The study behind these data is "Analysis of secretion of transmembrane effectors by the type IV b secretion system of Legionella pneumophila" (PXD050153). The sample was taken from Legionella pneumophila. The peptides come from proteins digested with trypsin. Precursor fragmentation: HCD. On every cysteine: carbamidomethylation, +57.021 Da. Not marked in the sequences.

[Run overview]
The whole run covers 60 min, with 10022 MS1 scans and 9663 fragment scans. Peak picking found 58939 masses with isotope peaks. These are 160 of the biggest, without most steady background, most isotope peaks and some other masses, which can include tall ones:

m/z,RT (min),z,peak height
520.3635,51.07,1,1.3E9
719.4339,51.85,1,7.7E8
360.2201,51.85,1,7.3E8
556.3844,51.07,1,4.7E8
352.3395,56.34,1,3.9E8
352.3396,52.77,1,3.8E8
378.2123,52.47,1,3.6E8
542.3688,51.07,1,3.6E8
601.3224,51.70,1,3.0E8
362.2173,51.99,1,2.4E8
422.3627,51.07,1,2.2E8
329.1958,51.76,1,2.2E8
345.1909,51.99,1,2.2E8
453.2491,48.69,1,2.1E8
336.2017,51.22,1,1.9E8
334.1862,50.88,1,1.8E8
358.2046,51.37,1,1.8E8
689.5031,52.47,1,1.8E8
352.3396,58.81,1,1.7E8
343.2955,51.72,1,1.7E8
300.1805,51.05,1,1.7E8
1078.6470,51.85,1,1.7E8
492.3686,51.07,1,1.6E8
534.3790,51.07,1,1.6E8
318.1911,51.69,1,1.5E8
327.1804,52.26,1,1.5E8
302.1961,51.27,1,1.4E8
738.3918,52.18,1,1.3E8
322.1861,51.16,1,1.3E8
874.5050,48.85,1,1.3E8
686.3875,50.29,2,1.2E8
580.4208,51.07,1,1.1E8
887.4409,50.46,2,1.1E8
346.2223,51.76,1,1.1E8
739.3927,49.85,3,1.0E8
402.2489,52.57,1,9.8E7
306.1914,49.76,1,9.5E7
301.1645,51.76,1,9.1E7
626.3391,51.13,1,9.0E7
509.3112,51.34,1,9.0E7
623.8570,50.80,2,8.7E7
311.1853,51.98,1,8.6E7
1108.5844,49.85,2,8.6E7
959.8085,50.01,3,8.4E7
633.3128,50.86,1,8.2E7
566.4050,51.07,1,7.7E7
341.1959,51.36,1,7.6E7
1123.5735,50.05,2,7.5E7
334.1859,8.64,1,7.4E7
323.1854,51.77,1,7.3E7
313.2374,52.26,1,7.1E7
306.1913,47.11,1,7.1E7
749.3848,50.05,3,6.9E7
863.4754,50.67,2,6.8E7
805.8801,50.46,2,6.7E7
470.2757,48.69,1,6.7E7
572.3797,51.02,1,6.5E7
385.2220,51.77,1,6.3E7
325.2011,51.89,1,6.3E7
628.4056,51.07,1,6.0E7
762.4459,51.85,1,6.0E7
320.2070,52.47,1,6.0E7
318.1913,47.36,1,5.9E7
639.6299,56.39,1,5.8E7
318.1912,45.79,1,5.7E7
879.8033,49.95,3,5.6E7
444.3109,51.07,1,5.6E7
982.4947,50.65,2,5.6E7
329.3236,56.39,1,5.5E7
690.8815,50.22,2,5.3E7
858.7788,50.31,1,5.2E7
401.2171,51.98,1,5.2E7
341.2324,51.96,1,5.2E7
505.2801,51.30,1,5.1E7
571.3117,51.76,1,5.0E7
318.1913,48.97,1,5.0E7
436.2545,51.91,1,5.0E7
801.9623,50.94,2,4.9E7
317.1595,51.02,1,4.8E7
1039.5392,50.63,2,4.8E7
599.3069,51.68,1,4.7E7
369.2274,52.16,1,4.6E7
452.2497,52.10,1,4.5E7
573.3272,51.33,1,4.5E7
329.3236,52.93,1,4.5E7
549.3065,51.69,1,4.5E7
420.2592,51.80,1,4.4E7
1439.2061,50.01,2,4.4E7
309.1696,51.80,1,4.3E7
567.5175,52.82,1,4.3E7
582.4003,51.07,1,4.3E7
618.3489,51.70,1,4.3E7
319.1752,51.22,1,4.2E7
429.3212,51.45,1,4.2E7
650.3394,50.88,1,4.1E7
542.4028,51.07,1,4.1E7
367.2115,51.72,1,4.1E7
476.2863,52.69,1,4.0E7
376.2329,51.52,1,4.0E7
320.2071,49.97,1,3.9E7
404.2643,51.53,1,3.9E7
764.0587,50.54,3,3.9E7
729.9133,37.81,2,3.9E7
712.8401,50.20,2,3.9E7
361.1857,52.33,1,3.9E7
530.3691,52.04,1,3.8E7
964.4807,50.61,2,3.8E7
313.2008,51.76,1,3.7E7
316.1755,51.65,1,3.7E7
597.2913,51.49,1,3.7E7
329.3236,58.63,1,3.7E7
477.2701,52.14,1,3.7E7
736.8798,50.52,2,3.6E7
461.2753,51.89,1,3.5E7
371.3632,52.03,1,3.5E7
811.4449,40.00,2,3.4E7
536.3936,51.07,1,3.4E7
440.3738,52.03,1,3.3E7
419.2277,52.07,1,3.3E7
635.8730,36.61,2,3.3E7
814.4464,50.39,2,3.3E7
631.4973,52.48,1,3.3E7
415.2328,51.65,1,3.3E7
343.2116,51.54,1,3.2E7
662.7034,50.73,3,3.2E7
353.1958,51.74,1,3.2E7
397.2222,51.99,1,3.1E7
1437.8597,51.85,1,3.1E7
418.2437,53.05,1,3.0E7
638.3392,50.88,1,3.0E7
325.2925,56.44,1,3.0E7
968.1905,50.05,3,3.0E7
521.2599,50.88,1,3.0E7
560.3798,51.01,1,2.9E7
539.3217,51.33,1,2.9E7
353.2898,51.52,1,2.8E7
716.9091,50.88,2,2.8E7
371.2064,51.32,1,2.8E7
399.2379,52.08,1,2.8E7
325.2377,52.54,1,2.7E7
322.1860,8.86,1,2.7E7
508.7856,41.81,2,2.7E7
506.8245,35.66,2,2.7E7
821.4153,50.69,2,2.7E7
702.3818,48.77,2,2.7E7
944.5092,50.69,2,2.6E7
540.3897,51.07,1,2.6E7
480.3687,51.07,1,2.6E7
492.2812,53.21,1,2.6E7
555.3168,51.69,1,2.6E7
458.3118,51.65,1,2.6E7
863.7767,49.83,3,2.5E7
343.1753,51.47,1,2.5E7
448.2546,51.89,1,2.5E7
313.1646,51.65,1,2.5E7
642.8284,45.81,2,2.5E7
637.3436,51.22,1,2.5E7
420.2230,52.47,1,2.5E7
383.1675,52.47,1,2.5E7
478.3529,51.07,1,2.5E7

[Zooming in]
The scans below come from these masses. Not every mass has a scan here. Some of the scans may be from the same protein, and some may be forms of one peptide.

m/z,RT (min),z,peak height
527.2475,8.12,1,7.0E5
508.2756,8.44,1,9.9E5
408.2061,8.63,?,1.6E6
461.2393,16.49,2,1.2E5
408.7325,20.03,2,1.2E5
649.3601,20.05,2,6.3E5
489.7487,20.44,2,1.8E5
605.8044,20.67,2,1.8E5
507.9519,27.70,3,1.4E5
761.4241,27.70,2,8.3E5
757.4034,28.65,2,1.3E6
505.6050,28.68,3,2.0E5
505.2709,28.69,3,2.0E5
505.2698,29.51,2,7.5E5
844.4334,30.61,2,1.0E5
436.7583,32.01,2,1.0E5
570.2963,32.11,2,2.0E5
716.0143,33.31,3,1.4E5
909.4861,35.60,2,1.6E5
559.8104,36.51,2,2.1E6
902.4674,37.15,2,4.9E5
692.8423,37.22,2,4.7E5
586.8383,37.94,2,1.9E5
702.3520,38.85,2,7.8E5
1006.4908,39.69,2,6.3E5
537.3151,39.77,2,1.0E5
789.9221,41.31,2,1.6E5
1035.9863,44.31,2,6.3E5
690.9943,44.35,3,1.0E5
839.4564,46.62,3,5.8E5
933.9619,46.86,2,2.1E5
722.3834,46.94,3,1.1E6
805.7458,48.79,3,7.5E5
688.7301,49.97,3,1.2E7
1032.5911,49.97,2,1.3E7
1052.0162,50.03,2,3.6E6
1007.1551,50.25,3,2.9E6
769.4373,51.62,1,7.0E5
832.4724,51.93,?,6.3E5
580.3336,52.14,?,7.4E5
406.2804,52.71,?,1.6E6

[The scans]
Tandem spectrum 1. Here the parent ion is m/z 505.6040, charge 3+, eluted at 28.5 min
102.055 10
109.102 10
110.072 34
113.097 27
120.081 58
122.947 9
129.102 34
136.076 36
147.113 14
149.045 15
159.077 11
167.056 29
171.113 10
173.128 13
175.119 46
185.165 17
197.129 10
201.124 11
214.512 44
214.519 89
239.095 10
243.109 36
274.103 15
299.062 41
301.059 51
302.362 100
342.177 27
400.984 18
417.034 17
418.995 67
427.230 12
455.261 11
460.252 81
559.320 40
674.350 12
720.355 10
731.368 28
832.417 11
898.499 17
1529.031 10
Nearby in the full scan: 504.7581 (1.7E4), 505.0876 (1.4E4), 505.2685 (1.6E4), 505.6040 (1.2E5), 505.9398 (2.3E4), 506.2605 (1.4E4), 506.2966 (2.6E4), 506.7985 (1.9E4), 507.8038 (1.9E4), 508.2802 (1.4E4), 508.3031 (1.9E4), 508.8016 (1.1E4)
Candidate: NQVIGVATGDVGIDR at M+1 (99%)
Identified fragments: 175.119 = y1, 460.252 = y4, 559.320 = y5, 674.350 = y6, 731.368 = y7, 832.417 = y8, 243.109 = b2, 342.177 = b3, 455.261 = b4, 274.103 = internal-TGD

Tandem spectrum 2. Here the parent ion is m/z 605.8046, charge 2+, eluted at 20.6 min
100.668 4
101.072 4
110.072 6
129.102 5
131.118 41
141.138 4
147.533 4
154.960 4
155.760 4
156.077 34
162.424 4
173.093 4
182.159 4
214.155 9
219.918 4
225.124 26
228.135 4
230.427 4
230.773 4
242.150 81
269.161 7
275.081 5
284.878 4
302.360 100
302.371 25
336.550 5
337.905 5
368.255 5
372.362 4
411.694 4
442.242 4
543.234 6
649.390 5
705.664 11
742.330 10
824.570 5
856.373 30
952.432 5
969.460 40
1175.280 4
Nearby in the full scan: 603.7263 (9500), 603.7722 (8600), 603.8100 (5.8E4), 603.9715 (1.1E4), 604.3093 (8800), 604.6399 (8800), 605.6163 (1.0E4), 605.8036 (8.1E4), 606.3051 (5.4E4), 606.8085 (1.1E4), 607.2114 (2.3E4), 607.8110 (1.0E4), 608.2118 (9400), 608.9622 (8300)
Candidate: LQINAQNCIH (99%)
Identified fragments: 156.077 = y1, 269.161 = y2, 543.234 = y4, 742.330 = y6, 856.373 = y7, 969.460 = y8, 242.150 = b2, 952.432 = y8-NH3, 225.124 = b2-NH3, 214.155 = a2, 228.135 = internal-IN, 275.081 = internal-NC, 101.072 = Imm-Q, 110.072 = Imm-H

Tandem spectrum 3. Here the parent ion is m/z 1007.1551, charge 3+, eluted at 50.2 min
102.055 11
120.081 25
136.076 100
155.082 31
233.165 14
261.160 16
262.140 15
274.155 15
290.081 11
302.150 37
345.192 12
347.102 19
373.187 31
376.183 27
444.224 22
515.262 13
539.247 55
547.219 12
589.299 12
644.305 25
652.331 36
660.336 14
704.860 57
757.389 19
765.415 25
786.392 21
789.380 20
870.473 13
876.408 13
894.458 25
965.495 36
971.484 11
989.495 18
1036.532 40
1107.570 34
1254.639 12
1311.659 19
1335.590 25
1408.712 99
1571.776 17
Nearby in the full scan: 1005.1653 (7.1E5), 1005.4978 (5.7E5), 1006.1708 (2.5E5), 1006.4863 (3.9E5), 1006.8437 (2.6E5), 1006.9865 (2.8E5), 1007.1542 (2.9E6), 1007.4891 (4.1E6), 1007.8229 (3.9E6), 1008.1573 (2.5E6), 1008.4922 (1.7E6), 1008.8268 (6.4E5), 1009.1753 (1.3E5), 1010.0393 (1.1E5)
Candidate: FLAEQAESLGCEIYPGFAAAEILYNDK (99%)
Identified fragments: 262.140 = y2, 376.183 = y3, 539.247 = y4, 652.331 = y5, 765.415 = y6, 894.458 = y7, 965.495 = y8, 1036.532 = y9, 1107.570 = y10, 1254.639 = y11, 1311.659 = y12, 1408.712 = y13, 704.860 = y13²⁺, 1571.776 = y14, 786.392 = y14²⁺, 261.160 = b2, 589.299 = b5, 660.336 = b6, 789.380 = b7, 876.408 = b8, 989.495 = b9, 1335.590 = b12, 971.484 = b9-H2O, 233.165 = a2, 155.082 = internal-PG, 290.081 = internal-CE, 302.150 = internal-PGF, 347.102 = internal-GCE, 373.187 = internal-PGFA, 444.224 = internal-PGFAA, 515.262 = internal-PGFAAA, 102.055 = Imm-E, 120.081 = Imm-F, 136.076 = Imm-Y

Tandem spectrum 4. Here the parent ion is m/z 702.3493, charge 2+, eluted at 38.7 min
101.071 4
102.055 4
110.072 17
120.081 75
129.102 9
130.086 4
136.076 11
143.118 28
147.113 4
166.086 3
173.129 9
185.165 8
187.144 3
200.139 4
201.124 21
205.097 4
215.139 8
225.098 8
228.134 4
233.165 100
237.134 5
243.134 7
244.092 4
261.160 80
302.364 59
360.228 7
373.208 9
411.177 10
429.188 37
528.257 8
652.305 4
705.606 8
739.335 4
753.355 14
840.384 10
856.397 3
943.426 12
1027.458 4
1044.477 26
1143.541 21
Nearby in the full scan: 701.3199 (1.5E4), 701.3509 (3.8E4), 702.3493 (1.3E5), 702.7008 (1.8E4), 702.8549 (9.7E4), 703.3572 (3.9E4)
Candidate: FLVTSNDVVHSW (99%)
Identified fragments: 205.097 = y1, 429.188 = y3, 528.257 = y4, 856.397 = y7, 943.426 = y8, 1044.477 = y9, 1143.541 = y10, 261.160 = b2, 360.228 = b3, 411.177 = y3-H2O, 233.165 = a2, 173.129 = internal-VT-CO, 201.124 = internal-VT, 225.098 = internal-HS, 237.134 = internal-VH, 110.072 = Imm-H, 120.081 = Imm-F

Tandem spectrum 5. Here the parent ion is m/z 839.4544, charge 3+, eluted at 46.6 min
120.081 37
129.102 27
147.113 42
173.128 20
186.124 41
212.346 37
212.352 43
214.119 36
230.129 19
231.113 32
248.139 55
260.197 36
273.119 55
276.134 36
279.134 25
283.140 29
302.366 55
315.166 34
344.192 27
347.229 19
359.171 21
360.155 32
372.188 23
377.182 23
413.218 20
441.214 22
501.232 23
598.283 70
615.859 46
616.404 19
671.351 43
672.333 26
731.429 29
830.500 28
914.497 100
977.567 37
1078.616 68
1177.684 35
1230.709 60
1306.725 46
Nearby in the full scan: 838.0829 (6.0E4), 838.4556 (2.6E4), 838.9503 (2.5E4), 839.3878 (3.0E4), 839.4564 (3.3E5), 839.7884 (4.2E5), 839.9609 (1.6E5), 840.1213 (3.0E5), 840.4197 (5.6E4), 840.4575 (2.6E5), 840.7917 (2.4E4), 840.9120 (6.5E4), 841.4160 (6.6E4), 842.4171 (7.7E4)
Candidate: QFTVNVPGQLSDPKEFENIIIK (90%)
Identified fragments: 147.113 = y1, 260.197 = y2, 1230.709 = y10, 615.859 = y10²⁺, 914.497 = y16²⁺, 276.134 = b2, 377.182 = b3, 129.102 = y1-H2O, 359.171 = b3-H2O, 360.155 = b3-NH3, 671.351 = b6-H2O, 672.333 = b6-NH3, 248.139 = a2, 283.140 = internal-PGQ, 315.166 = internal-TVN, 598.283 = internal-PGQLSD, 120.081 = Imm-F

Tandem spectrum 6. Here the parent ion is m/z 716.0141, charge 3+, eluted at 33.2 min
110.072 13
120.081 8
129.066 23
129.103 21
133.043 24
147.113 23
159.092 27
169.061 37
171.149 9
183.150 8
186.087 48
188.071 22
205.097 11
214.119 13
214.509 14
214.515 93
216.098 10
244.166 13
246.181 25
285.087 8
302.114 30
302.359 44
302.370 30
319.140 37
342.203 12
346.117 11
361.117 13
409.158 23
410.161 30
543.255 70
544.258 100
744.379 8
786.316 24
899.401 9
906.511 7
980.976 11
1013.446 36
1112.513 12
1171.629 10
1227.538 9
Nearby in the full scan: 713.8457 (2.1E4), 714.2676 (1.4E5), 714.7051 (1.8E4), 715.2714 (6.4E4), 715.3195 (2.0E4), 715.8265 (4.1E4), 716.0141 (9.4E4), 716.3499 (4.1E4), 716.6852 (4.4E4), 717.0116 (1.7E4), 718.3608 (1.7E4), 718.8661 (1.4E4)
Candidate: GQCAELCGINHGFM[Oxidation]PIVVK (90%)
Identified fragments: 147.113 = y1, 246.181 = y2, 906.511 = y8, 744.379 = y13²⁺, 980.976 = y17²⁺, 186.087 = b2, 346.117 = b3, 129.103 = y1-H2O, 169.061 = b2-NH3, 110.072 = Imm-H, 120.081 = Imm-F, 133.043 = Imm-C(cam)

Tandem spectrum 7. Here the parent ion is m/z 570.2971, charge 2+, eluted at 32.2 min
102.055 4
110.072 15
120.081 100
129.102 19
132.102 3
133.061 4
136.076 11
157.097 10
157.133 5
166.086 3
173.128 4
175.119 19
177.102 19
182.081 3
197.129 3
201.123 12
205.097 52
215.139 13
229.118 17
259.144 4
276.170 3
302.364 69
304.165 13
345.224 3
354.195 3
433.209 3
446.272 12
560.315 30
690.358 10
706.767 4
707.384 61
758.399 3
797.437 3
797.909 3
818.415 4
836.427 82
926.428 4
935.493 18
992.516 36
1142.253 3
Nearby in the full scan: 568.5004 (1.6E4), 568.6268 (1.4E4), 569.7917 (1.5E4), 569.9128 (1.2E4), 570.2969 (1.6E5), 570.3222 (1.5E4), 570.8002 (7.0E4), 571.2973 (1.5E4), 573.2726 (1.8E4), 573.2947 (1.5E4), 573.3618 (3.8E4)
Candidate: FGVEFNTAVR (99%)
Identified fragments: 175.119 = y1, 345.224 = y3, 446.272 = y4, 560.315 = y5, 707.384 = y6, 354.195 = y6²⁺, 836.427 = y7, 935.493 = y8, 992.516 = y9, 205.097 = b2, 304.165 = b3, 433.209 = b4, 690.358 = y6-NH3, 818.415 = y7-H2O, 177.102 = a2, 276.170 = a3, 129.102 = internal-GV-CO, 157.097 = internal-GV, 201.123 = internal-VE-CO, 229.118 = internal-VE, 102.055 = Imm-E, 120.081 = Imm-F

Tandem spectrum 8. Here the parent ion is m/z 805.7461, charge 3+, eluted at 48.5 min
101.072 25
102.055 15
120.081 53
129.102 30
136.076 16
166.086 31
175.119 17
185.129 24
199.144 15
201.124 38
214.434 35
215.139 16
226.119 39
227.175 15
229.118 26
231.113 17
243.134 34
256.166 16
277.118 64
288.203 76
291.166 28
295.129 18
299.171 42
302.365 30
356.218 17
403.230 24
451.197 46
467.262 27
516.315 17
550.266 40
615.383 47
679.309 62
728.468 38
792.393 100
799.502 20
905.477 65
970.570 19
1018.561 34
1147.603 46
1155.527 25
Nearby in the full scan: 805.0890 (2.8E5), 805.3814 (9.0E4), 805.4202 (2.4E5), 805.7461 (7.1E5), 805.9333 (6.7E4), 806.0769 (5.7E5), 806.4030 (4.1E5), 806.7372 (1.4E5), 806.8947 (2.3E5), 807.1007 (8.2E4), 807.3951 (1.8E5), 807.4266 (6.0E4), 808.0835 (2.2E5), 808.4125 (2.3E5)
Candidate: EVSPQSLVDLM[Oxidation]NN[Deamidated]GNAIVIDIR at M+1 (70%); alternatively EVSPQSLVDLM[Oxidation]N[Deamidated]NGNAIVIDIR at M+1 (15%); alternatively EVSPQ[Deamidated]SLVDLM[Oxidation]NNGNAIVIDIR at M+1 (5%)
Identified fragments under the best match: 175.119 = y1, 288.203 = y2, 403.230 = y3, 516.315 = y4, 615.383 = y5, 728.468 = y6, 799.502 = y7, 970.570 = y9, 229.118 = b2, 102.055 = a1, 201.124 = a2, 299.171 = internal-NAI, 101.072 = Imm-Q

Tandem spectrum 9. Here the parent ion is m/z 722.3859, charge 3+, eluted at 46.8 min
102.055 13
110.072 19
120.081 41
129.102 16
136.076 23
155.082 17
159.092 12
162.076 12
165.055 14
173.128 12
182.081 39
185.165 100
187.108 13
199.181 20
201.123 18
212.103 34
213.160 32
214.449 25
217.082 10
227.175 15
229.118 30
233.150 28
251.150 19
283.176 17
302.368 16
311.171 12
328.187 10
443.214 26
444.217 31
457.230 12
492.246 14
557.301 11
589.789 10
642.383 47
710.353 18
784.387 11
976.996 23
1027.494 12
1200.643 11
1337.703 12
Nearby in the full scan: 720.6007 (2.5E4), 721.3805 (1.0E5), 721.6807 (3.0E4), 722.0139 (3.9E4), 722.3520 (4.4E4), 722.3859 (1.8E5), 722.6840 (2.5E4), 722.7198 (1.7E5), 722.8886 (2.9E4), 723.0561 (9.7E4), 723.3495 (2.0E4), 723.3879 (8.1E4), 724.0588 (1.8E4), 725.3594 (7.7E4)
Candidate: LVTSNDVVHSWWVPELGVK (90%)
Identified fragments: 642.383 = y6, 1200.643 = y10, 1337.703 = y11, 976.996 = y17²⁺, 213.160 = b2, 129.102 = y1-H2O, 185.165 = a2, 102.055 = Imm-E, 110.072 = Imm-H, 159.092 = Imm-W

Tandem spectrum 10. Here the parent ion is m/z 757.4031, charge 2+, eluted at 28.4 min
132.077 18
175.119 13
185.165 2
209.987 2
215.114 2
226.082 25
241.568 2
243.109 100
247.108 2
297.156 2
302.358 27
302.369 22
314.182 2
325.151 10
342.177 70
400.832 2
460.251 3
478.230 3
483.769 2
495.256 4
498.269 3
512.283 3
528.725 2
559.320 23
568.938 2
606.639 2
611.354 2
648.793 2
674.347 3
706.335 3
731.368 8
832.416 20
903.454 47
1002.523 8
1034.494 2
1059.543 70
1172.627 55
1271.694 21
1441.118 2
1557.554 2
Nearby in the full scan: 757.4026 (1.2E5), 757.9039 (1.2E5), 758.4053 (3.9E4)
Candidate: NQVIGVATGDVGIDR (99%)
Identified fragments: 175.119 = y1, 460.251 = y4, 559.320 = y5, 674.347 = y6, 731.368 = y7, 832.416 = y8, 903.454 = y9, 1002.523 = y10, 1059.543 = y11, 1172.627 = y12, 1271.694 = y13, 243.109 = b2, 342.177 = b3, 512.283 = b5, 611.354 = b6, 226.082 = b2-NH3, 325.151 = b3-NH3, 495.256 = b5-NH3, 215.114 = a2, 314.182 = a3

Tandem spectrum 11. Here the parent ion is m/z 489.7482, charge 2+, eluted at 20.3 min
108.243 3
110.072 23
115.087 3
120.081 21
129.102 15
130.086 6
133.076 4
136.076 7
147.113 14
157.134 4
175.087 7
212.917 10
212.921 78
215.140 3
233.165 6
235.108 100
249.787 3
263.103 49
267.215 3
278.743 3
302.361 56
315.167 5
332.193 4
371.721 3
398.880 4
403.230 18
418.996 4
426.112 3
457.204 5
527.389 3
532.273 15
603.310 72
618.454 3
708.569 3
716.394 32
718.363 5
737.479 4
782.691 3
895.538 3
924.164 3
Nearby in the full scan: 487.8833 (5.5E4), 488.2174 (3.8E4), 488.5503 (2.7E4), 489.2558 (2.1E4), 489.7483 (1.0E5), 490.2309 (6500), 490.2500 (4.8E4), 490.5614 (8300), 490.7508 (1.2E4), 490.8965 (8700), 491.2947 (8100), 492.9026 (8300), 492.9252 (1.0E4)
Candidate: DFIAEANAK (99%)
Identified fragments: 147.113 = y1, 332.193 = y3, 403.230 = y4, 532.273 = y5, 603.310 = y6, 716.394 = y7, 263.103 = b2, 129.102 = y1-H2O, 130.086 = y1-NH3, 315.167 = y3-NH3, 235.108 = a2, 120.081 = Imm-F

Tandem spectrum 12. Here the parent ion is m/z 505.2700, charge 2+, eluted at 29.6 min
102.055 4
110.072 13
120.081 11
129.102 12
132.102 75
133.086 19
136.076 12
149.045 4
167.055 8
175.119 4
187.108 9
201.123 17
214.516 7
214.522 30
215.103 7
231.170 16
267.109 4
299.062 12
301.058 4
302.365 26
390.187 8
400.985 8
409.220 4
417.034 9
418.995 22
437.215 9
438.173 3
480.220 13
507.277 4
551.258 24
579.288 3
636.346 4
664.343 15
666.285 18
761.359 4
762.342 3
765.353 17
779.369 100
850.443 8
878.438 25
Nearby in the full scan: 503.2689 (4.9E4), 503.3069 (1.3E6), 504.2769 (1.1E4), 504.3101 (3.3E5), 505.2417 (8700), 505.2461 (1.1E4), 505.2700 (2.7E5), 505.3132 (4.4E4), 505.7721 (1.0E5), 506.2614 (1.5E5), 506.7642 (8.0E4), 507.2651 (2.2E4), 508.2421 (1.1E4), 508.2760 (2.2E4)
Candidate: unassigned

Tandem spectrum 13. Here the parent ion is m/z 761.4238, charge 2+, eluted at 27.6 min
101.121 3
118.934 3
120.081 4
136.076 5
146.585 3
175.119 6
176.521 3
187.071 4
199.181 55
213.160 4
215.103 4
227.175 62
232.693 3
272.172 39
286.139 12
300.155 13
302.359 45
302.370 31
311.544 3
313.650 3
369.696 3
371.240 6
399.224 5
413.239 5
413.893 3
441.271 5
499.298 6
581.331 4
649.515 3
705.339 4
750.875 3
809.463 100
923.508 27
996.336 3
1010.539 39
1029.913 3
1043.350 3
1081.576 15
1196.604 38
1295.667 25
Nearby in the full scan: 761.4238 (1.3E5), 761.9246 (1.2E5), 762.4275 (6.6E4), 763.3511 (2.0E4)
Candidate: ILVDASNPNVQVPR (99%)
Identified fragments: 175.119 = y1, 272.172 = y2, 371.240 = y3, 499.298 = y4, 809.463 = y7, 923.508 = y8, 1010.539 = y9, 1081.576 = y10, 1196.604 = y11, 1295.667 = y12, 227.175 = b2, 441.271 = b4, 581.331 = b6-H2O, 199.181 = a2, 187.071 = internal-DA, 213.160 = internal-LV, 215.103 = internal-VD, 286.139 = internal-VDA, 399.224 = internal-LVDA

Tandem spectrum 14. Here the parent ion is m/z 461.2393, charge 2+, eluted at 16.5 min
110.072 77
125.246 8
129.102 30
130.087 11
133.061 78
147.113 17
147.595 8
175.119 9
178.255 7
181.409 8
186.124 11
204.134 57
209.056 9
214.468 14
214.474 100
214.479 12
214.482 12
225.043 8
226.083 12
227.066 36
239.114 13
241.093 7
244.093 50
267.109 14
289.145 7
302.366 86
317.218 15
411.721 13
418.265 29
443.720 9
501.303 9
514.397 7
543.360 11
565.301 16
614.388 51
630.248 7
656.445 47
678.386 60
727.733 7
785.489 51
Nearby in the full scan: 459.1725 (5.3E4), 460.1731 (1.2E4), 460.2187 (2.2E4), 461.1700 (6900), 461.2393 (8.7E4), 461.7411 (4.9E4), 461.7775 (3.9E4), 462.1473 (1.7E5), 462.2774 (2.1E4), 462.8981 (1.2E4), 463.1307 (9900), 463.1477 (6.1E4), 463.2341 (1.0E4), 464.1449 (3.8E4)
Candidate: DQLM[Oxidation]TLGK (99%)
Identified fragments: 147.113 = y1, 204.134 = y2, 317.218 = y3, 418.265 = y4, 565.301 = y5, 678.386 = y6, 244.093 = b2, 129.102 = y1-H2O, 130.087 = y1-NH3, 186.124 = y2-H2O, 501.303 = y5-CH4SO, 614.388 = y6-CH4SO, 226.083 = b2-H2O, 227.066 = b2-NH3

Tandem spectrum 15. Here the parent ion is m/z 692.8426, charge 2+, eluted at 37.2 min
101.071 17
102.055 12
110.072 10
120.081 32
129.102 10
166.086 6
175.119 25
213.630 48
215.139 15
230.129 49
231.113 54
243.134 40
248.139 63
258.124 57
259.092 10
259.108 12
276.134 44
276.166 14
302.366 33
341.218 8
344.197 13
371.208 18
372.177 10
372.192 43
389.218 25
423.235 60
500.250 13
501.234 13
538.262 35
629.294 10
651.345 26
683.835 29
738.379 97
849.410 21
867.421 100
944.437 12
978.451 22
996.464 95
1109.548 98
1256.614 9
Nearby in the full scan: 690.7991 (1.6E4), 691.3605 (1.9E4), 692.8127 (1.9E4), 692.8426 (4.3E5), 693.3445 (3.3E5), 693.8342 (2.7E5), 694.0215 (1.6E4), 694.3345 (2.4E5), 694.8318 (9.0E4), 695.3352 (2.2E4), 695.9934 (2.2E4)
Candidate: QFLEESIDFTR (99%)
Identified fragments: 175.119 = y1, 276.166 = y2, 423.235 = y3, 538.262 = y4, 651.345 = y5, 738.379 = y6, 867.421 = y7, 996.464 = y8, 1109.548 = y9, 1256.614 = y10, 276.134 = b2, 389.218 = b3, 849.410 = y7-H2O, 978.451 = y8-H2O, 258.124 = b2-H2O, 259.108 = b2-NH3, 371.208 = b3-H2O, 372.192 = b3-NH3, 500.250 = b4-H2O, 501.234 = b4-NH3, 629.294 = b5-H2O, 944.437 = b8-H2O, 101.071 = a1, 248.139 = a2, 683.835 = prec-H2O²⁺, 215.139 = internal-LE-CO, 243.134 = internal-LE, 259.092 = internal-EE, 372.177 = internal-LEE, 102.055 = Imm-E, 120.081 = Imm-F

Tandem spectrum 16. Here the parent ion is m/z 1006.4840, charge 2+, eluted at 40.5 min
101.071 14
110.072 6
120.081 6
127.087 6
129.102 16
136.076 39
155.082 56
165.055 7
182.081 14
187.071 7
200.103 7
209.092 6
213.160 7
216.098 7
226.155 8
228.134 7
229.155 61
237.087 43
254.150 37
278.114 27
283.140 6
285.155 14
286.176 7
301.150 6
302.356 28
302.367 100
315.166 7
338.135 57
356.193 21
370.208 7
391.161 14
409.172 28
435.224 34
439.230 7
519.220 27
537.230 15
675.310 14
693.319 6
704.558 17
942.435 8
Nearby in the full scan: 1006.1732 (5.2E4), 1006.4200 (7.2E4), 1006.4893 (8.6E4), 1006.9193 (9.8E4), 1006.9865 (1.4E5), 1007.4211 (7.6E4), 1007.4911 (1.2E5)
Candidate: no peptide assigned

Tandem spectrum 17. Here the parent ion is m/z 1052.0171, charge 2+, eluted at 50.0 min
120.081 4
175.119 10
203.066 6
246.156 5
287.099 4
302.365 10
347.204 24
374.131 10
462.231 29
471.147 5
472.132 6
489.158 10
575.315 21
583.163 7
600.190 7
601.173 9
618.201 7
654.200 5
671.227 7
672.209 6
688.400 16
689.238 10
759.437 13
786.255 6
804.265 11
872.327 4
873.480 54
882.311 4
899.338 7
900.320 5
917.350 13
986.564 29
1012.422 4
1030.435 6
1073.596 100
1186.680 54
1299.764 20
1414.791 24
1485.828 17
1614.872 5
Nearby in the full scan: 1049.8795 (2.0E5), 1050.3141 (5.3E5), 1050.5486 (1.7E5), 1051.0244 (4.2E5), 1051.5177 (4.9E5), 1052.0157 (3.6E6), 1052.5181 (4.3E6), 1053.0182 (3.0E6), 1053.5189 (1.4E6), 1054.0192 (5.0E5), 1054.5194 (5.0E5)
Candidate: DSGNDEADLLSINALIDTAR (99%)
Identified fragments: 175.119 = y1, 246.156 = y2, 347.204 = y3, 462.231 = y4, 575.315 = y5, 688.400 = y6, 759.437 = y7, 873.480 = y8, 986.564 = y9, 1073.596 = y10, 1186.680 = y11, 1299.764 = y12, 1414.791 = y13, 1485.828 = y14, 1614.872 = y15, 203.066 = b2, 374.131 = b4, 489.158 = b5, 618.201 = b6, 689.238 = b7, 804.265 = b8, 917.350 = b9, 1030.435 = b10, 471.147 = b5-H2O, 472.132 = b5-NH3, 600.190 = b6-H2O, 601.173 = b6-NH3, 671.227 = b7-H2O, 672.209 = b7-NH3, 786.255 = b8-H2O, 899.338 = b9-H2O, 900.320 = b9-NH3, 1012.422 = b10-H2O, 287.099 = internal-GND

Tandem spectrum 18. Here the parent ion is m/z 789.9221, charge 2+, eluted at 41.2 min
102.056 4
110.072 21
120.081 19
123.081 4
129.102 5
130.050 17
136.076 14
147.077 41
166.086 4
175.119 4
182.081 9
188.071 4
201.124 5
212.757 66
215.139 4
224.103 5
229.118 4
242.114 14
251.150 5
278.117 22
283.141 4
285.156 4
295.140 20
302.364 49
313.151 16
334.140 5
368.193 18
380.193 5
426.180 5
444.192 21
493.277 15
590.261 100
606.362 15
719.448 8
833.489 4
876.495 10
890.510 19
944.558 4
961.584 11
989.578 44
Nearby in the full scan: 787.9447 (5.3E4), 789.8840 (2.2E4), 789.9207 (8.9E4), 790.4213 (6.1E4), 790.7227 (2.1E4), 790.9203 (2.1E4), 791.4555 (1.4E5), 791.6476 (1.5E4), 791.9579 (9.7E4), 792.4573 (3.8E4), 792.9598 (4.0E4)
Candidate: HIELLLNGVPGSAMQ (99%)
Identified fragments: 147.077 = y1, 278.117 = y2, 590.261 = y6, 251.150 = b2, 380.193 = b3, 493.277 = b4, 606.362 = b5, 719.448 = b6, 833.489 = b7, 890.510 = b8, 989.578 = b9, 130.050 = y1-NH3, 961.584 = a9, 224.103 = internal-PGS-H2O, 242.114 = internal-PGS, 285.156 = internal-LNG, 313.151 = internal-PGSA, 368.193 = internal-NGVP, 444.192 = internal-PGSAM, 102.056 = Imm-E, 110.072 = Imm-H

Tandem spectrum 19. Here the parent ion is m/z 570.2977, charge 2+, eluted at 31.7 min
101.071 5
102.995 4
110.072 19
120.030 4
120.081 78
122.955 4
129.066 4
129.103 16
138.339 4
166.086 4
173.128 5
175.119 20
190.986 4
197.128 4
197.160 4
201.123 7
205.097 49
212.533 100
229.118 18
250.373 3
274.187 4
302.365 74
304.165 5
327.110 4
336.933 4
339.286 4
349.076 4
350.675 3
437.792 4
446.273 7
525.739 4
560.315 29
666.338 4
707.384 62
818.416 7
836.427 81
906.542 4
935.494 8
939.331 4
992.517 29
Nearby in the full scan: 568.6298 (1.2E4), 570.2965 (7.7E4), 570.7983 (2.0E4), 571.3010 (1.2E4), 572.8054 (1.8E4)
The same precursor as scan 7. Shared peaks include scan 7's b3, y1, y4, y5, y6, y7, y8 and y9.
Candidate: FGVEFNTAVR (99%)
Identified fragments: 175.119 = y1, 274.187 = y2, 446.273 = y4, 560.315 = y5, 707.384 = y6, 836.427 = y7, 935.494 = y8, 992.517 = y9, 205.097 = b2, 304.165 = b3, 818.416 = y7-H2O, 201.123 = internal-VE-CO, 229.118 = internal-VE, 120.081 = Imm-F

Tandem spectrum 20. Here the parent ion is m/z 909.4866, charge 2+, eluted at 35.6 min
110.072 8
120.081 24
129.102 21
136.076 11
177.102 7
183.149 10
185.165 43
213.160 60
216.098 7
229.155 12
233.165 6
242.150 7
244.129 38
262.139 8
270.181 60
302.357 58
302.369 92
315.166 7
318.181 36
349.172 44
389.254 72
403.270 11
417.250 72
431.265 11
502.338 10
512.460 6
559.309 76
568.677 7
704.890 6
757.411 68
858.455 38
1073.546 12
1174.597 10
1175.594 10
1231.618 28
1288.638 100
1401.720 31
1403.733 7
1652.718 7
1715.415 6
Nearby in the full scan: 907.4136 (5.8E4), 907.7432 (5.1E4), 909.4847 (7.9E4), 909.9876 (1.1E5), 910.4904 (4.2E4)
Candidate: VLGFIGGTSQTPTPISDK (99%)
Identified fragments: 262.139 = y2, 349.172 = y3, 559.309 = y5, 757.411 = y7, 858.455 = y8, 1073.546 = y10, 1174.597 = y11, 1231.618 = y12, 1288.638 = y13, 1401.720 = y14, 213.160 = b2, 270.181 = b3, 417.250 = b4, 129.102 = y1-H2O, 244.129 = y2-H2O, 185.165 = a2, 389.254 = a4, 216.098 = internal-SQ, 318.181 = internal-LGF, 431.265 = internal-LGFI, 120.081 = Imm-F, 1175.594 = y11 M+1

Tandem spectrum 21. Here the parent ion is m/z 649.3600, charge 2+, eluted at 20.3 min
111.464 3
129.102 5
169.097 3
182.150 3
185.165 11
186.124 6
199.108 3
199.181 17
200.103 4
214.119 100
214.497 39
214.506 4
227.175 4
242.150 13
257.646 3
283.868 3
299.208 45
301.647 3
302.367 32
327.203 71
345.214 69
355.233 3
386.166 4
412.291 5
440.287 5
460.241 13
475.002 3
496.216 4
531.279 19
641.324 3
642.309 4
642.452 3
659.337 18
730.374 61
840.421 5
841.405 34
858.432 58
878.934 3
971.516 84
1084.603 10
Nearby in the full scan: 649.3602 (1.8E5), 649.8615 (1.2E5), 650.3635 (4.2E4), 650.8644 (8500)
Candidate: GGVIIQAQADPTK (99%)
Identified fragments: 345.214 = y3, 460.241 = y4, 531.279 = y5, 659.337 = y6, 730.374 = y7, 858.432 = y8, 971.516 = y9, 1084.603 = y10, 214.119 = b3, 327.203 = b4, 440.287 = b5, 129.102 = y1-H2O, 641.324 = y6-H2O, 642.309 = y6-NH3, 840.421 = y8-H2O, 841.405 = y8-NH3, 186.124 = a3, 299.208 = a4, 412.291 = a5, 199.108 = internal-PT, 199.181 = internal-II-CO, 200.103 = internal-QA, 227.175 = internal-II, 242.150 = internal-IQ, 355.233 = internal-IIQ, 386.166 = internal-AQAD

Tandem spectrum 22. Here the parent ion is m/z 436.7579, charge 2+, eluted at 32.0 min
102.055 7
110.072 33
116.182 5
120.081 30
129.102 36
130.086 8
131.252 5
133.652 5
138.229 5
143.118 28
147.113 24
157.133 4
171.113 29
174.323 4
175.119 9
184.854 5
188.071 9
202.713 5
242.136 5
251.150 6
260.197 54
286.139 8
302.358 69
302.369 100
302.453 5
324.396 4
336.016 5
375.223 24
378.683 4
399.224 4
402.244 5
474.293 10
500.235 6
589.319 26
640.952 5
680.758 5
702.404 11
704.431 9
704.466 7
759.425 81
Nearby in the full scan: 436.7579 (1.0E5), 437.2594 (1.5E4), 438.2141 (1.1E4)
Candidate: LGLDVDLK (99%)
Identified fragments: 147.113 = y1, 260.197 = y2, 375.223 = y3, 474.293 = y4, 589.319 = y5, 702.404 = y6, 759.425 = y7, 171.113 = b2, 399.224 = b4, 129.102 = y1-H2O, 130.086 = y1-NH3, 143.118 = a2, 286.139 = internal-GLD

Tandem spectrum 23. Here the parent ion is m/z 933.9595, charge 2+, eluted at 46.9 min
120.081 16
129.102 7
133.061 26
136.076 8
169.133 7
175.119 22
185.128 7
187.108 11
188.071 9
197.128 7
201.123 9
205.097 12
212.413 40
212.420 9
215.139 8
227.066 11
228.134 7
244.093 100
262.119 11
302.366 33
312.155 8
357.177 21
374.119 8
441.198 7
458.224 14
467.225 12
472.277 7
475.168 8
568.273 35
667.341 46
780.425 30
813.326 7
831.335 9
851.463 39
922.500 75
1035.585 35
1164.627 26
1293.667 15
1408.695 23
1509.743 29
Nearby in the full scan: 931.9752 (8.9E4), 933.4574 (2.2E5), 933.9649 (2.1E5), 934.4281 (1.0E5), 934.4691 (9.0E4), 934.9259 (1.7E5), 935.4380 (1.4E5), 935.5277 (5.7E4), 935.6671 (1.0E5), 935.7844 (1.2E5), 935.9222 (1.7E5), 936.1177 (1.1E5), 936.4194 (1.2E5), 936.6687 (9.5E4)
Candidate: DQLTDEEIAAIVTYER at M+1 (99%)
Identified fragments: 175.119 = y1, 467.225 = y3, 568.273 = y4, 667.341 = y5, 780.425 = y6, 851.463 = y7, 922.500 = y8, 1035.585 = y9, 1164.627 = y10, 1293.667 = y11, 1408.695 = y12, 1509.743 = y13, 244.093 = b2, 357.177 = b3, 458.224 = b4, 831.335 = b7, 227.066 = b2-NH3, 441.198 = b4-NH3, 813.326 = b7-H2O, 185.128 = internal-IA, 197.128 = internal-LT-H2O, 201.123 = internal-VT, 215.139 = internal-LT, 374.119 = internal-DEE, 475.168 = internal-TDEE, 136.076 = Imm-Y

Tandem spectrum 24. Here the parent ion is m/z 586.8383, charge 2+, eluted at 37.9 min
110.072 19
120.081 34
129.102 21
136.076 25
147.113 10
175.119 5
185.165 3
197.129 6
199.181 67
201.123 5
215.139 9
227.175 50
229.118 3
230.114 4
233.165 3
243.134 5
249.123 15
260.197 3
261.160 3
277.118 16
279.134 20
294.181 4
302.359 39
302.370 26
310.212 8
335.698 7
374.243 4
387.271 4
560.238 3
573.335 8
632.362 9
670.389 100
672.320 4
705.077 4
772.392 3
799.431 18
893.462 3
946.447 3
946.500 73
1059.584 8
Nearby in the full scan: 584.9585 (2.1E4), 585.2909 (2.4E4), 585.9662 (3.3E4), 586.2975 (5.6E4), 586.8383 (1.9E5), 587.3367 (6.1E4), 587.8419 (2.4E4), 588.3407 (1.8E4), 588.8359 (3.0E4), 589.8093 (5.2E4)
Candidate: ILFEPGEVIR (99%)
Identified fragments: 175.119 = y1, 387.271 = y3, 573.335 = y5, 670.389 = y6, 335.698 = y6²⁺, 799.431 = y7, 946.500 = y8, 1059.584 = y9, 227.175 = b2, 374.243 = b3, 199.181 = a2, 201.123 = internal-EV-CO, 229.118 = internal-EV, 233.165 = internal-LF-CO, 249.123 = internal-FE-CO, 261.160 = internal-LF, 277.118 = internal-FE, 120.081 = Imm-F

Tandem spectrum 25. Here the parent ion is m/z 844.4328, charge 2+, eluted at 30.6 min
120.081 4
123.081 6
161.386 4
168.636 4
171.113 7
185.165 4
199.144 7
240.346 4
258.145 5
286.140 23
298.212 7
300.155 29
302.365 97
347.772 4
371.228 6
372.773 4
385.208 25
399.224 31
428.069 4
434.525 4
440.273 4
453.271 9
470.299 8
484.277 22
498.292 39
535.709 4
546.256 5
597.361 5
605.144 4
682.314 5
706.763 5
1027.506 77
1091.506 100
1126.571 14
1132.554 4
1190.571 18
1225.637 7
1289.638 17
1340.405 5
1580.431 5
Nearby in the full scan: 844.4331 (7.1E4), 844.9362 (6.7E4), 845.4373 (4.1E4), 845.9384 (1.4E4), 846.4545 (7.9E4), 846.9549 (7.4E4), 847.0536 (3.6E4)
Candidate: IGEVVVPSEEVVEM[Oxidation]R (90%)
Identified fragments: 1091.506 = y9, 546.256 = y9²⁺, 1190.571 = y10, 1289.638 = y11, 171.113 = b2, 300.155 = b3, 399.224 = b4, 498.292 = b5, 597.361 = b6, 1027.506 = y9-CH4SO, 1126.571 = y10-CH4SO, 1225.637 = y11-CH4SO, 371.228 = a4, 470.299 = a5, 286.140 = internal-GEV, 298.212 = internal-VVV, 385.208 = internal-GEVV

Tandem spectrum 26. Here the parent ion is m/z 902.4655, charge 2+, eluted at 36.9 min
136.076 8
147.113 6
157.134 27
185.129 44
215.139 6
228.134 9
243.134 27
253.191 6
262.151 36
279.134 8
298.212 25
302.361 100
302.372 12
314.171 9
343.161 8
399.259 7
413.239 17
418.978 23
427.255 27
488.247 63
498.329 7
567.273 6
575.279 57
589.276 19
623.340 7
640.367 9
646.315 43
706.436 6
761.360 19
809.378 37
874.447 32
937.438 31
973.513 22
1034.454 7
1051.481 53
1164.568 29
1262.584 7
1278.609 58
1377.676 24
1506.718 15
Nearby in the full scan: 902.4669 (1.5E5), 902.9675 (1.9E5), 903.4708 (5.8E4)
Candidate: LAIEVNLNQYASPESR (99%)
Identified fragments: 262.151 = y2, 488.247 = y4, 575.279 = y5, 646.315 = y6, 809.378 = y7, 937.438 = y8, 1051.481 = y9, 1164.568 = y10, 1278.609 = y11, 1377.676 = y12, 1506.718 = y13, 185.129 = b2, 298.212 = b3, 427.255 = b4, 640.367 = b6, 1034.454 = y9-NH3, 623.340 = b6-NH3, 157.134 = a2, 399.259 = a4, 215.139 = internal-IE-CO, 228.134 = internal-NL, 243.134 = internal-IE, 314.171 = internal-AIE, 343.161 = internal-EVN, 413.239 = internal-AIEV, 136.076 = Imm-Y

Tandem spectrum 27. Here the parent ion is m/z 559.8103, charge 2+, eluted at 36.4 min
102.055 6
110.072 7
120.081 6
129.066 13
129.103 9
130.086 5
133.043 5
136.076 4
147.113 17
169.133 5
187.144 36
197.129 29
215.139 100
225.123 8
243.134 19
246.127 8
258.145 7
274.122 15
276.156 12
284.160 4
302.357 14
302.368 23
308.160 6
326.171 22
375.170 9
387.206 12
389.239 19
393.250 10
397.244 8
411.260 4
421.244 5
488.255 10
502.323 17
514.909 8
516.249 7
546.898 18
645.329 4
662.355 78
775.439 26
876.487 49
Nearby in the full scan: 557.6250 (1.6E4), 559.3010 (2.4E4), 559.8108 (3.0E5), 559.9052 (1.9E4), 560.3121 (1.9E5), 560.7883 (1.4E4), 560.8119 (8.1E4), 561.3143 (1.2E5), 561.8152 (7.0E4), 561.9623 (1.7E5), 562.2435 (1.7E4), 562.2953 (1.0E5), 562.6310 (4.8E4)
Candidate: EITICILEK (99%)
Identified fragments: 147.113 = y1, 276.156 = y2, 389.239 = y3, 502.323 = y4, 662.355 = y5, 775.439 = y6, 876.487 = y7, 243.134 = b2, 129.103 = y1-H2O, 130.086 = y1-NH3, 258.145 = y2-H2O, 645.329 = y5-NH3, 225.123 = b2-H2O, 326.171 = b3-H2O, 102.055 = a1, 215.139 = a2, 246.127 = internal-IC-CO, 274.122 = internal-IC, 375.170 = internal-TIC, 387.206 = internal-ICI, 488.255 = internal-ITIC, 516.249 = internal-CILE, 133.043 = Imm-C(cam)

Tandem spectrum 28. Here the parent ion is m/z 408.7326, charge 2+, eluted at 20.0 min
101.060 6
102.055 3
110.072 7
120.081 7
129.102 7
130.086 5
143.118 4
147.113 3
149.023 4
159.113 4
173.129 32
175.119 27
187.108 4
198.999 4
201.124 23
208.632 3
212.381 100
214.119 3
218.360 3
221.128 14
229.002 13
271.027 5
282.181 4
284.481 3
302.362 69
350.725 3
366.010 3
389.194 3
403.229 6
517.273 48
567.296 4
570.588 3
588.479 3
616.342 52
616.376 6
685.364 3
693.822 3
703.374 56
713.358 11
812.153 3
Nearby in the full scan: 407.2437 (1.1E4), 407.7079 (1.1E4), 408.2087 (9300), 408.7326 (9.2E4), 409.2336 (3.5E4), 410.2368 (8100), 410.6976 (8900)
Candidate: LSVNIDR (99%)
Identified fragments: 175.119 = y1, 403.229 = y3, 517.273 = y4, 616.342 = y5, 703.374 = y6, 201.124 = b2, 685.364 = y6-H2O, 282.181 = b3-H2O, 173.129 = a2, 159.113 = internal-SV-CO, 187.108 = internal-SV, 214.119 = internal-VN

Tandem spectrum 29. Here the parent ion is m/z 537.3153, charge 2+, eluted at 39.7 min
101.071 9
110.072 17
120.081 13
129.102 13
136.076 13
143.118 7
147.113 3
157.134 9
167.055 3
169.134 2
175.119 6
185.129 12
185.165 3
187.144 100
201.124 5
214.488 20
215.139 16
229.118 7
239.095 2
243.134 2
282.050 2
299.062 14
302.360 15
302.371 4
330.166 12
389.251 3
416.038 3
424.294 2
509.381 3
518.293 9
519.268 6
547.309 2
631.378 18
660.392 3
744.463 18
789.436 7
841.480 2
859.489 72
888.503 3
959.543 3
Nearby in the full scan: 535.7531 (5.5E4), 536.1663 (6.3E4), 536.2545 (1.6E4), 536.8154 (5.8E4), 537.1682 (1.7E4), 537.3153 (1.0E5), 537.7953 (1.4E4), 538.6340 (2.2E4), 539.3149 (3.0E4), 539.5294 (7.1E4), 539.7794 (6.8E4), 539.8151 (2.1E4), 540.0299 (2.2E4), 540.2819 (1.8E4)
Candidate: TIDILETIR (99%)
Identified fragments: 175.119 = y1, 389.251 = y3, 518.293 = y4, 631.378 = y5, 744.463 = y6, 859.489 = y7, 215.139 = b2, 330.166 = b3, 841.480 = y7-H2O, 187.144 = a2, 201.124 = internal-ID-CO, 229.118 = internal-ID, 243.134 = internal-LE

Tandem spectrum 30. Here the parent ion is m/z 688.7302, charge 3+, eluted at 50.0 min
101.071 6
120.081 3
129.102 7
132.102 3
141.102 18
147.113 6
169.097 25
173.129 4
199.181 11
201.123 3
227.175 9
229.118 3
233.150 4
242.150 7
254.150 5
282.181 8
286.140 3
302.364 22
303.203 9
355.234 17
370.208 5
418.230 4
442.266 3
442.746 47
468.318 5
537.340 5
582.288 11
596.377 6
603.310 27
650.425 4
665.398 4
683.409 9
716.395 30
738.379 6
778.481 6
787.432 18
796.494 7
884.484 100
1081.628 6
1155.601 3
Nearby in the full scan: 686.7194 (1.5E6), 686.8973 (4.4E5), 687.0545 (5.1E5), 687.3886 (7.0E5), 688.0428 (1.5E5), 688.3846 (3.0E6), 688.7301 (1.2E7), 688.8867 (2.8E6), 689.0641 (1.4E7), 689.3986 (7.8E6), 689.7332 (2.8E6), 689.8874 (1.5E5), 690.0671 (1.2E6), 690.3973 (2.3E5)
Candidate: LIQIQSLIDGVPALGQDGVK (99%)
Identified fragments: 147.113 = y1, 303.203 = y3, 418.230 = y4, 603.310 = y6, 716.395 = y7, 787.432 = y8, 884.484 = y9, 442.746 = y9²⁺, 1155.601 = y12, 227.175 = b2, 355.234 = b3, 468.318 = b4, 596.377 = b5, 683.409 = b6, 796.494 = b7, 1081.628 = b10, 129.102 = y1-H2O, 665.398 = b6-H2O, 778.481 = b7-H2O, 199.181 = a2, 141.102 = internal-PA-CO, 169.097 = internal-PA, 173.129 = internal-SL-CO, 201.123 = internal-SL, 229.118 = internal-ID, 242.150 = internal-IQ, 254.150 = internal-GVP, 282.181 = internal-PAL, 286.140 = internal-IDG, 370.208 = internal-QIQ, 442.266 = internal-IQSL, 582.288 = internal-PALGQD, 101.071 = Imm-Q

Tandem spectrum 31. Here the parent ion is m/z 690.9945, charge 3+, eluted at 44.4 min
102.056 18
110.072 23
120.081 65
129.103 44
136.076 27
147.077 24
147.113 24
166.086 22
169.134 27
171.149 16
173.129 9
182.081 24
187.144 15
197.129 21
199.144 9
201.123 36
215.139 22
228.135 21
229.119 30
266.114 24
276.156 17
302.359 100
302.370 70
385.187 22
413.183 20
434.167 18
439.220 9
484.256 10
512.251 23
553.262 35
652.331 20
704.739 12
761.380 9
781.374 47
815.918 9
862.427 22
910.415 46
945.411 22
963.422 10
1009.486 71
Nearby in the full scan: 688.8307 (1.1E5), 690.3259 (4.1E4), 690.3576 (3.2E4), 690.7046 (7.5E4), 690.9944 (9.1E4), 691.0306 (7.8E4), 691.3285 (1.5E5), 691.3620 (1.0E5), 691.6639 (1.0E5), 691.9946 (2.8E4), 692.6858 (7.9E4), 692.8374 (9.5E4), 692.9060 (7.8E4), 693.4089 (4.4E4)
Candidate: EGPFVDFNGVVEEVNYEK (99%)
Identified fragments: 147.113 = y1, 276.156 = y2, 439.220 = y3, 553.262 = y4, 652.331 = y5, 781.374 = y6, 910.415 = y7, 1009.486 = y8, 963.422 = b9, 129.103 = y1-H2O, 266.114 = b3-H2O, 413.183 = b4-H2O, 512.251 = b5-H2O, 945.411 = b9-H2O, 102.056 = a1, 171.149 = internal-VV-CO, 199.144 = internal-VV, 201.123 = internal-VE-CO, 229.119 = internal-VE, 434.167 = internal-DFNG, 120.081 = Imm-F, 136.076 = Imm-Y

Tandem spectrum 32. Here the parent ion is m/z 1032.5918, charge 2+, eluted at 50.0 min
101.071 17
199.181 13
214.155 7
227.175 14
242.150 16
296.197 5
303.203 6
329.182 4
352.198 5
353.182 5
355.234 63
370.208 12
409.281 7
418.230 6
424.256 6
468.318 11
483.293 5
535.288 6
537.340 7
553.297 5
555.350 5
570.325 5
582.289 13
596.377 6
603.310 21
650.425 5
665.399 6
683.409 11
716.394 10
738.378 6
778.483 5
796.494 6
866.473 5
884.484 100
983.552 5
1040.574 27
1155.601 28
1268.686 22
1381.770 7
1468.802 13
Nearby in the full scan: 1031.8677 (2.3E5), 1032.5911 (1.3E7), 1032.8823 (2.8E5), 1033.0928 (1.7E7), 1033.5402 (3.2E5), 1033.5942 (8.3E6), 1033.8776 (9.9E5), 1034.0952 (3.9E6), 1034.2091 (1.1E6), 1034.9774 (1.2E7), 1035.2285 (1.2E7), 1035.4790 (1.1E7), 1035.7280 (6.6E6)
The same neutral mass as scan 30, in a different charge state and at about the same time. The peaks in common include scan 30's b6, b7, y3, y4, y6, y7, y9 and y12.
Candidate: LIQIQSLIDGVPALGQDGVK (99%)
Identified fragments: 303.203 = y3, 418.230 = y4, 603.310 = y6, 716.394 = y7, 884.484 = y9, 983.552 = y10, 1040.574 = y11, 1155.601 = y12, 1268.686 = y13, 1381.770 = y14, 1468.802 = y15, 227.175 = b2, 355.234 = b3, 468.318 = b4, 596.377 = b5, 683.409 = b6, 796.494 = b7, 866.473 = y9-H2O, 665.399 = b6-H2O, 778.483 = b7-H2O, 199.181 = a2, 214.155 = internal-IQ-CO, 242.150 = internal-IQ, 329.182 = internal-IQS, 370.208 = internal-QIQ, 483.293 = internal-IQIQ, 582.289 = internal-PALGQD, 101.071 = Imm-Q

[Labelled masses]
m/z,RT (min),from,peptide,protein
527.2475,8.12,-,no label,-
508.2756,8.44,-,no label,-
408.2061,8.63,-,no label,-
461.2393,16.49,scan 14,DQLM[Oxidation]TLGK,Cytochrome c oxidase subunit 2 (Q5ZRI4)
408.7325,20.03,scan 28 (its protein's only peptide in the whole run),LSVNIDR,Coiled-coil protein (A0AAN5Q612) (rests on one peptide)
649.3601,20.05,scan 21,GGVIIQAQADPTK,dotA
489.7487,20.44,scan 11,DFIAEANAK,dotA
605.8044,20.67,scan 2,LQINAQNCIH,Electron transfer flavoprotein-ubiquinone oxidoreductase (A0AAN5SZP2)
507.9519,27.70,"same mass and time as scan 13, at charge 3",ILVDASNPNVQVPR,sspB
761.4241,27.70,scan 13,ILVDASNPNVQVPR,sspB
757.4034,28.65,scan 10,NQVIGVATGDVGIDR,Electron transfer flavoprotein-ubiquinone oxidoreductase (A0AAN5SZP2)
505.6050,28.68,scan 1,NQVIGVATGDVGIDR at M+1,Electron transfer flavoprotein-ubiquinone oxidoreductase (A0AAN5SZP2)
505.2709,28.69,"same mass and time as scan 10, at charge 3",NQVIGVATGDVGIDR,Electron transfer flavoprotein-ubiquinone oxidoreductase (A0AAN5SZP2)
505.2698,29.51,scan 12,no label,-
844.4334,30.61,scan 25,IGEVVVPSEEVVEM[Oxidation]R,nusG
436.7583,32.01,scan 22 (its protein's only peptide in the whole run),LGLDVDLK,Uncharacterized protein (A0A2S6EXK6) (rests on one peptide)
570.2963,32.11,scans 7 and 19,FGVEFNTAVR,Lpg2874 family Dot/Icm T4SS effector (A0A2S6EUH9)
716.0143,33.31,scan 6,GQCAELCGINHGFM[Oxidation]PIVVK,Cytochrome c oxidase subunit 2 (Q5ZRI4)
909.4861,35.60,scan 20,VLGFIGGTSQTPTPISDK,nusG
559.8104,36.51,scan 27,EITICILEK,Electron transfer flavoprotein-ubiquinone oxidoreductase (A0AAN5SZP2)
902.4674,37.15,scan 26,LAIEVNLNQYASPESR,Electron transfer flavoprotein-ubiquinone oxidoreductase (A0AAN5SZP2)
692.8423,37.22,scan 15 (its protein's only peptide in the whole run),QFLEESIDFTR,Patatin (A0AAN5R5J2) (rests on one peptide)
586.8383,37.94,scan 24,ILFEPGEVIR,nusG
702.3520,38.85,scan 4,FLVTSNDVVHSW,Cytochrome c oxidase subunit 2 (Q5ZRI4)
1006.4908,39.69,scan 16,no label,-
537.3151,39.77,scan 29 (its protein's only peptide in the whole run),TIDILETIR,dotB (rests on one peptide)
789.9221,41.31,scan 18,HIELLLNGVPGSAMQ,Cytochrome c oxidase subunit 2 (Q5ZRI4)
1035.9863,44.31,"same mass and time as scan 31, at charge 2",EGPFVDFNGVVEEVNYEK,nusG
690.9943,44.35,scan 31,EGPFVDFNGVVEEVNYEK,nusG
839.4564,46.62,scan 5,QFTVNVPGQLSDPKEFENIIIK,Efflux pump membrane transporter (A0AAN5PCV6)
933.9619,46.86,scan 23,DQLTDEEIAAIVTYER at M+1,Cytochrome c oxidase subunit 2 (Q5ZRI4)
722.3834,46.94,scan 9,LVTSNDVVHSWWVPELGVK,Cytochrome c oxidase subunit 2 (Q5ZRI4)
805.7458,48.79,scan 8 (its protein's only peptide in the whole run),EVSPQSLVDLM[Oxidation]NN[Deamidated]GNAIVIDIR at M+1 (uncertain),pspE (rests on one peptide)
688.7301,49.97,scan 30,LIQIQSLIDGVPALGQDGVK,dotA
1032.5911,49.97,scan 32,LIQIQSLIDGVPALGQDGVK,dotA
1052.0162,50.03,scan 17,DSGNDEADLLSINALIDTAR,Lpg2874 family Dot/Icm T4SS effector (A0A2S6EUH9)
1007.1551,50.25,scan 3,FLAEQAESLGCEIYPGFAAAEILYNDK,Electron transfer flavoprotein-ubiquinone oxidoreductase (A0AAN5SZP2)
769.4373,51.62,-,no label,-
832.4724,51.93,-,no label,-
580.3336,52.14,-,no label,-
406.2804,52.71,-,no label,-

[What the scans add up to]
- Scans 1, 2, 3, 10, 26 and 27: 5 peptides of Electron transfer flavoprotein-ubiquinone oxidoreductase (JBJ86_02290, A0AAN5SZP2). These scans cover residues 36-44, 118-159, 471-486 and 505-514 of its 543 residues.
- Scans 4, 6, 9, 14, 18 and 23: 6 peptides of Cytochrome c oxidase subunit 2 (lpg2897, Q5ZRI4). These scans cover residues 186-205, 228-246, 283-290, 329-343 and 347-362 of its 401 residues.
- Scans 7, 17 and 19: 2 peptides of Lpg2874 family Dot/Icm T4SS effector (C3928_15220, A0A2S6EUH9). These scans cover residues 56-75 and 234-243 of its 294 residues.
- Scans 11, 21, 30 and 32: 3 peptides of Type IVB secretion system protein DotA (dotA, A0AAN5SZI3). These scans cover residues 153-165, 451-459 and 527-546 of its 1048 residues.
- Scans 20, 24, 25 and 31: 4 peptides of Transcription termination/antitermination protein NusG (nusG, A0A2S6F5I9). These scans cover residues 42-56, 92-109, 129-138 and 141-158 of its 184 residues.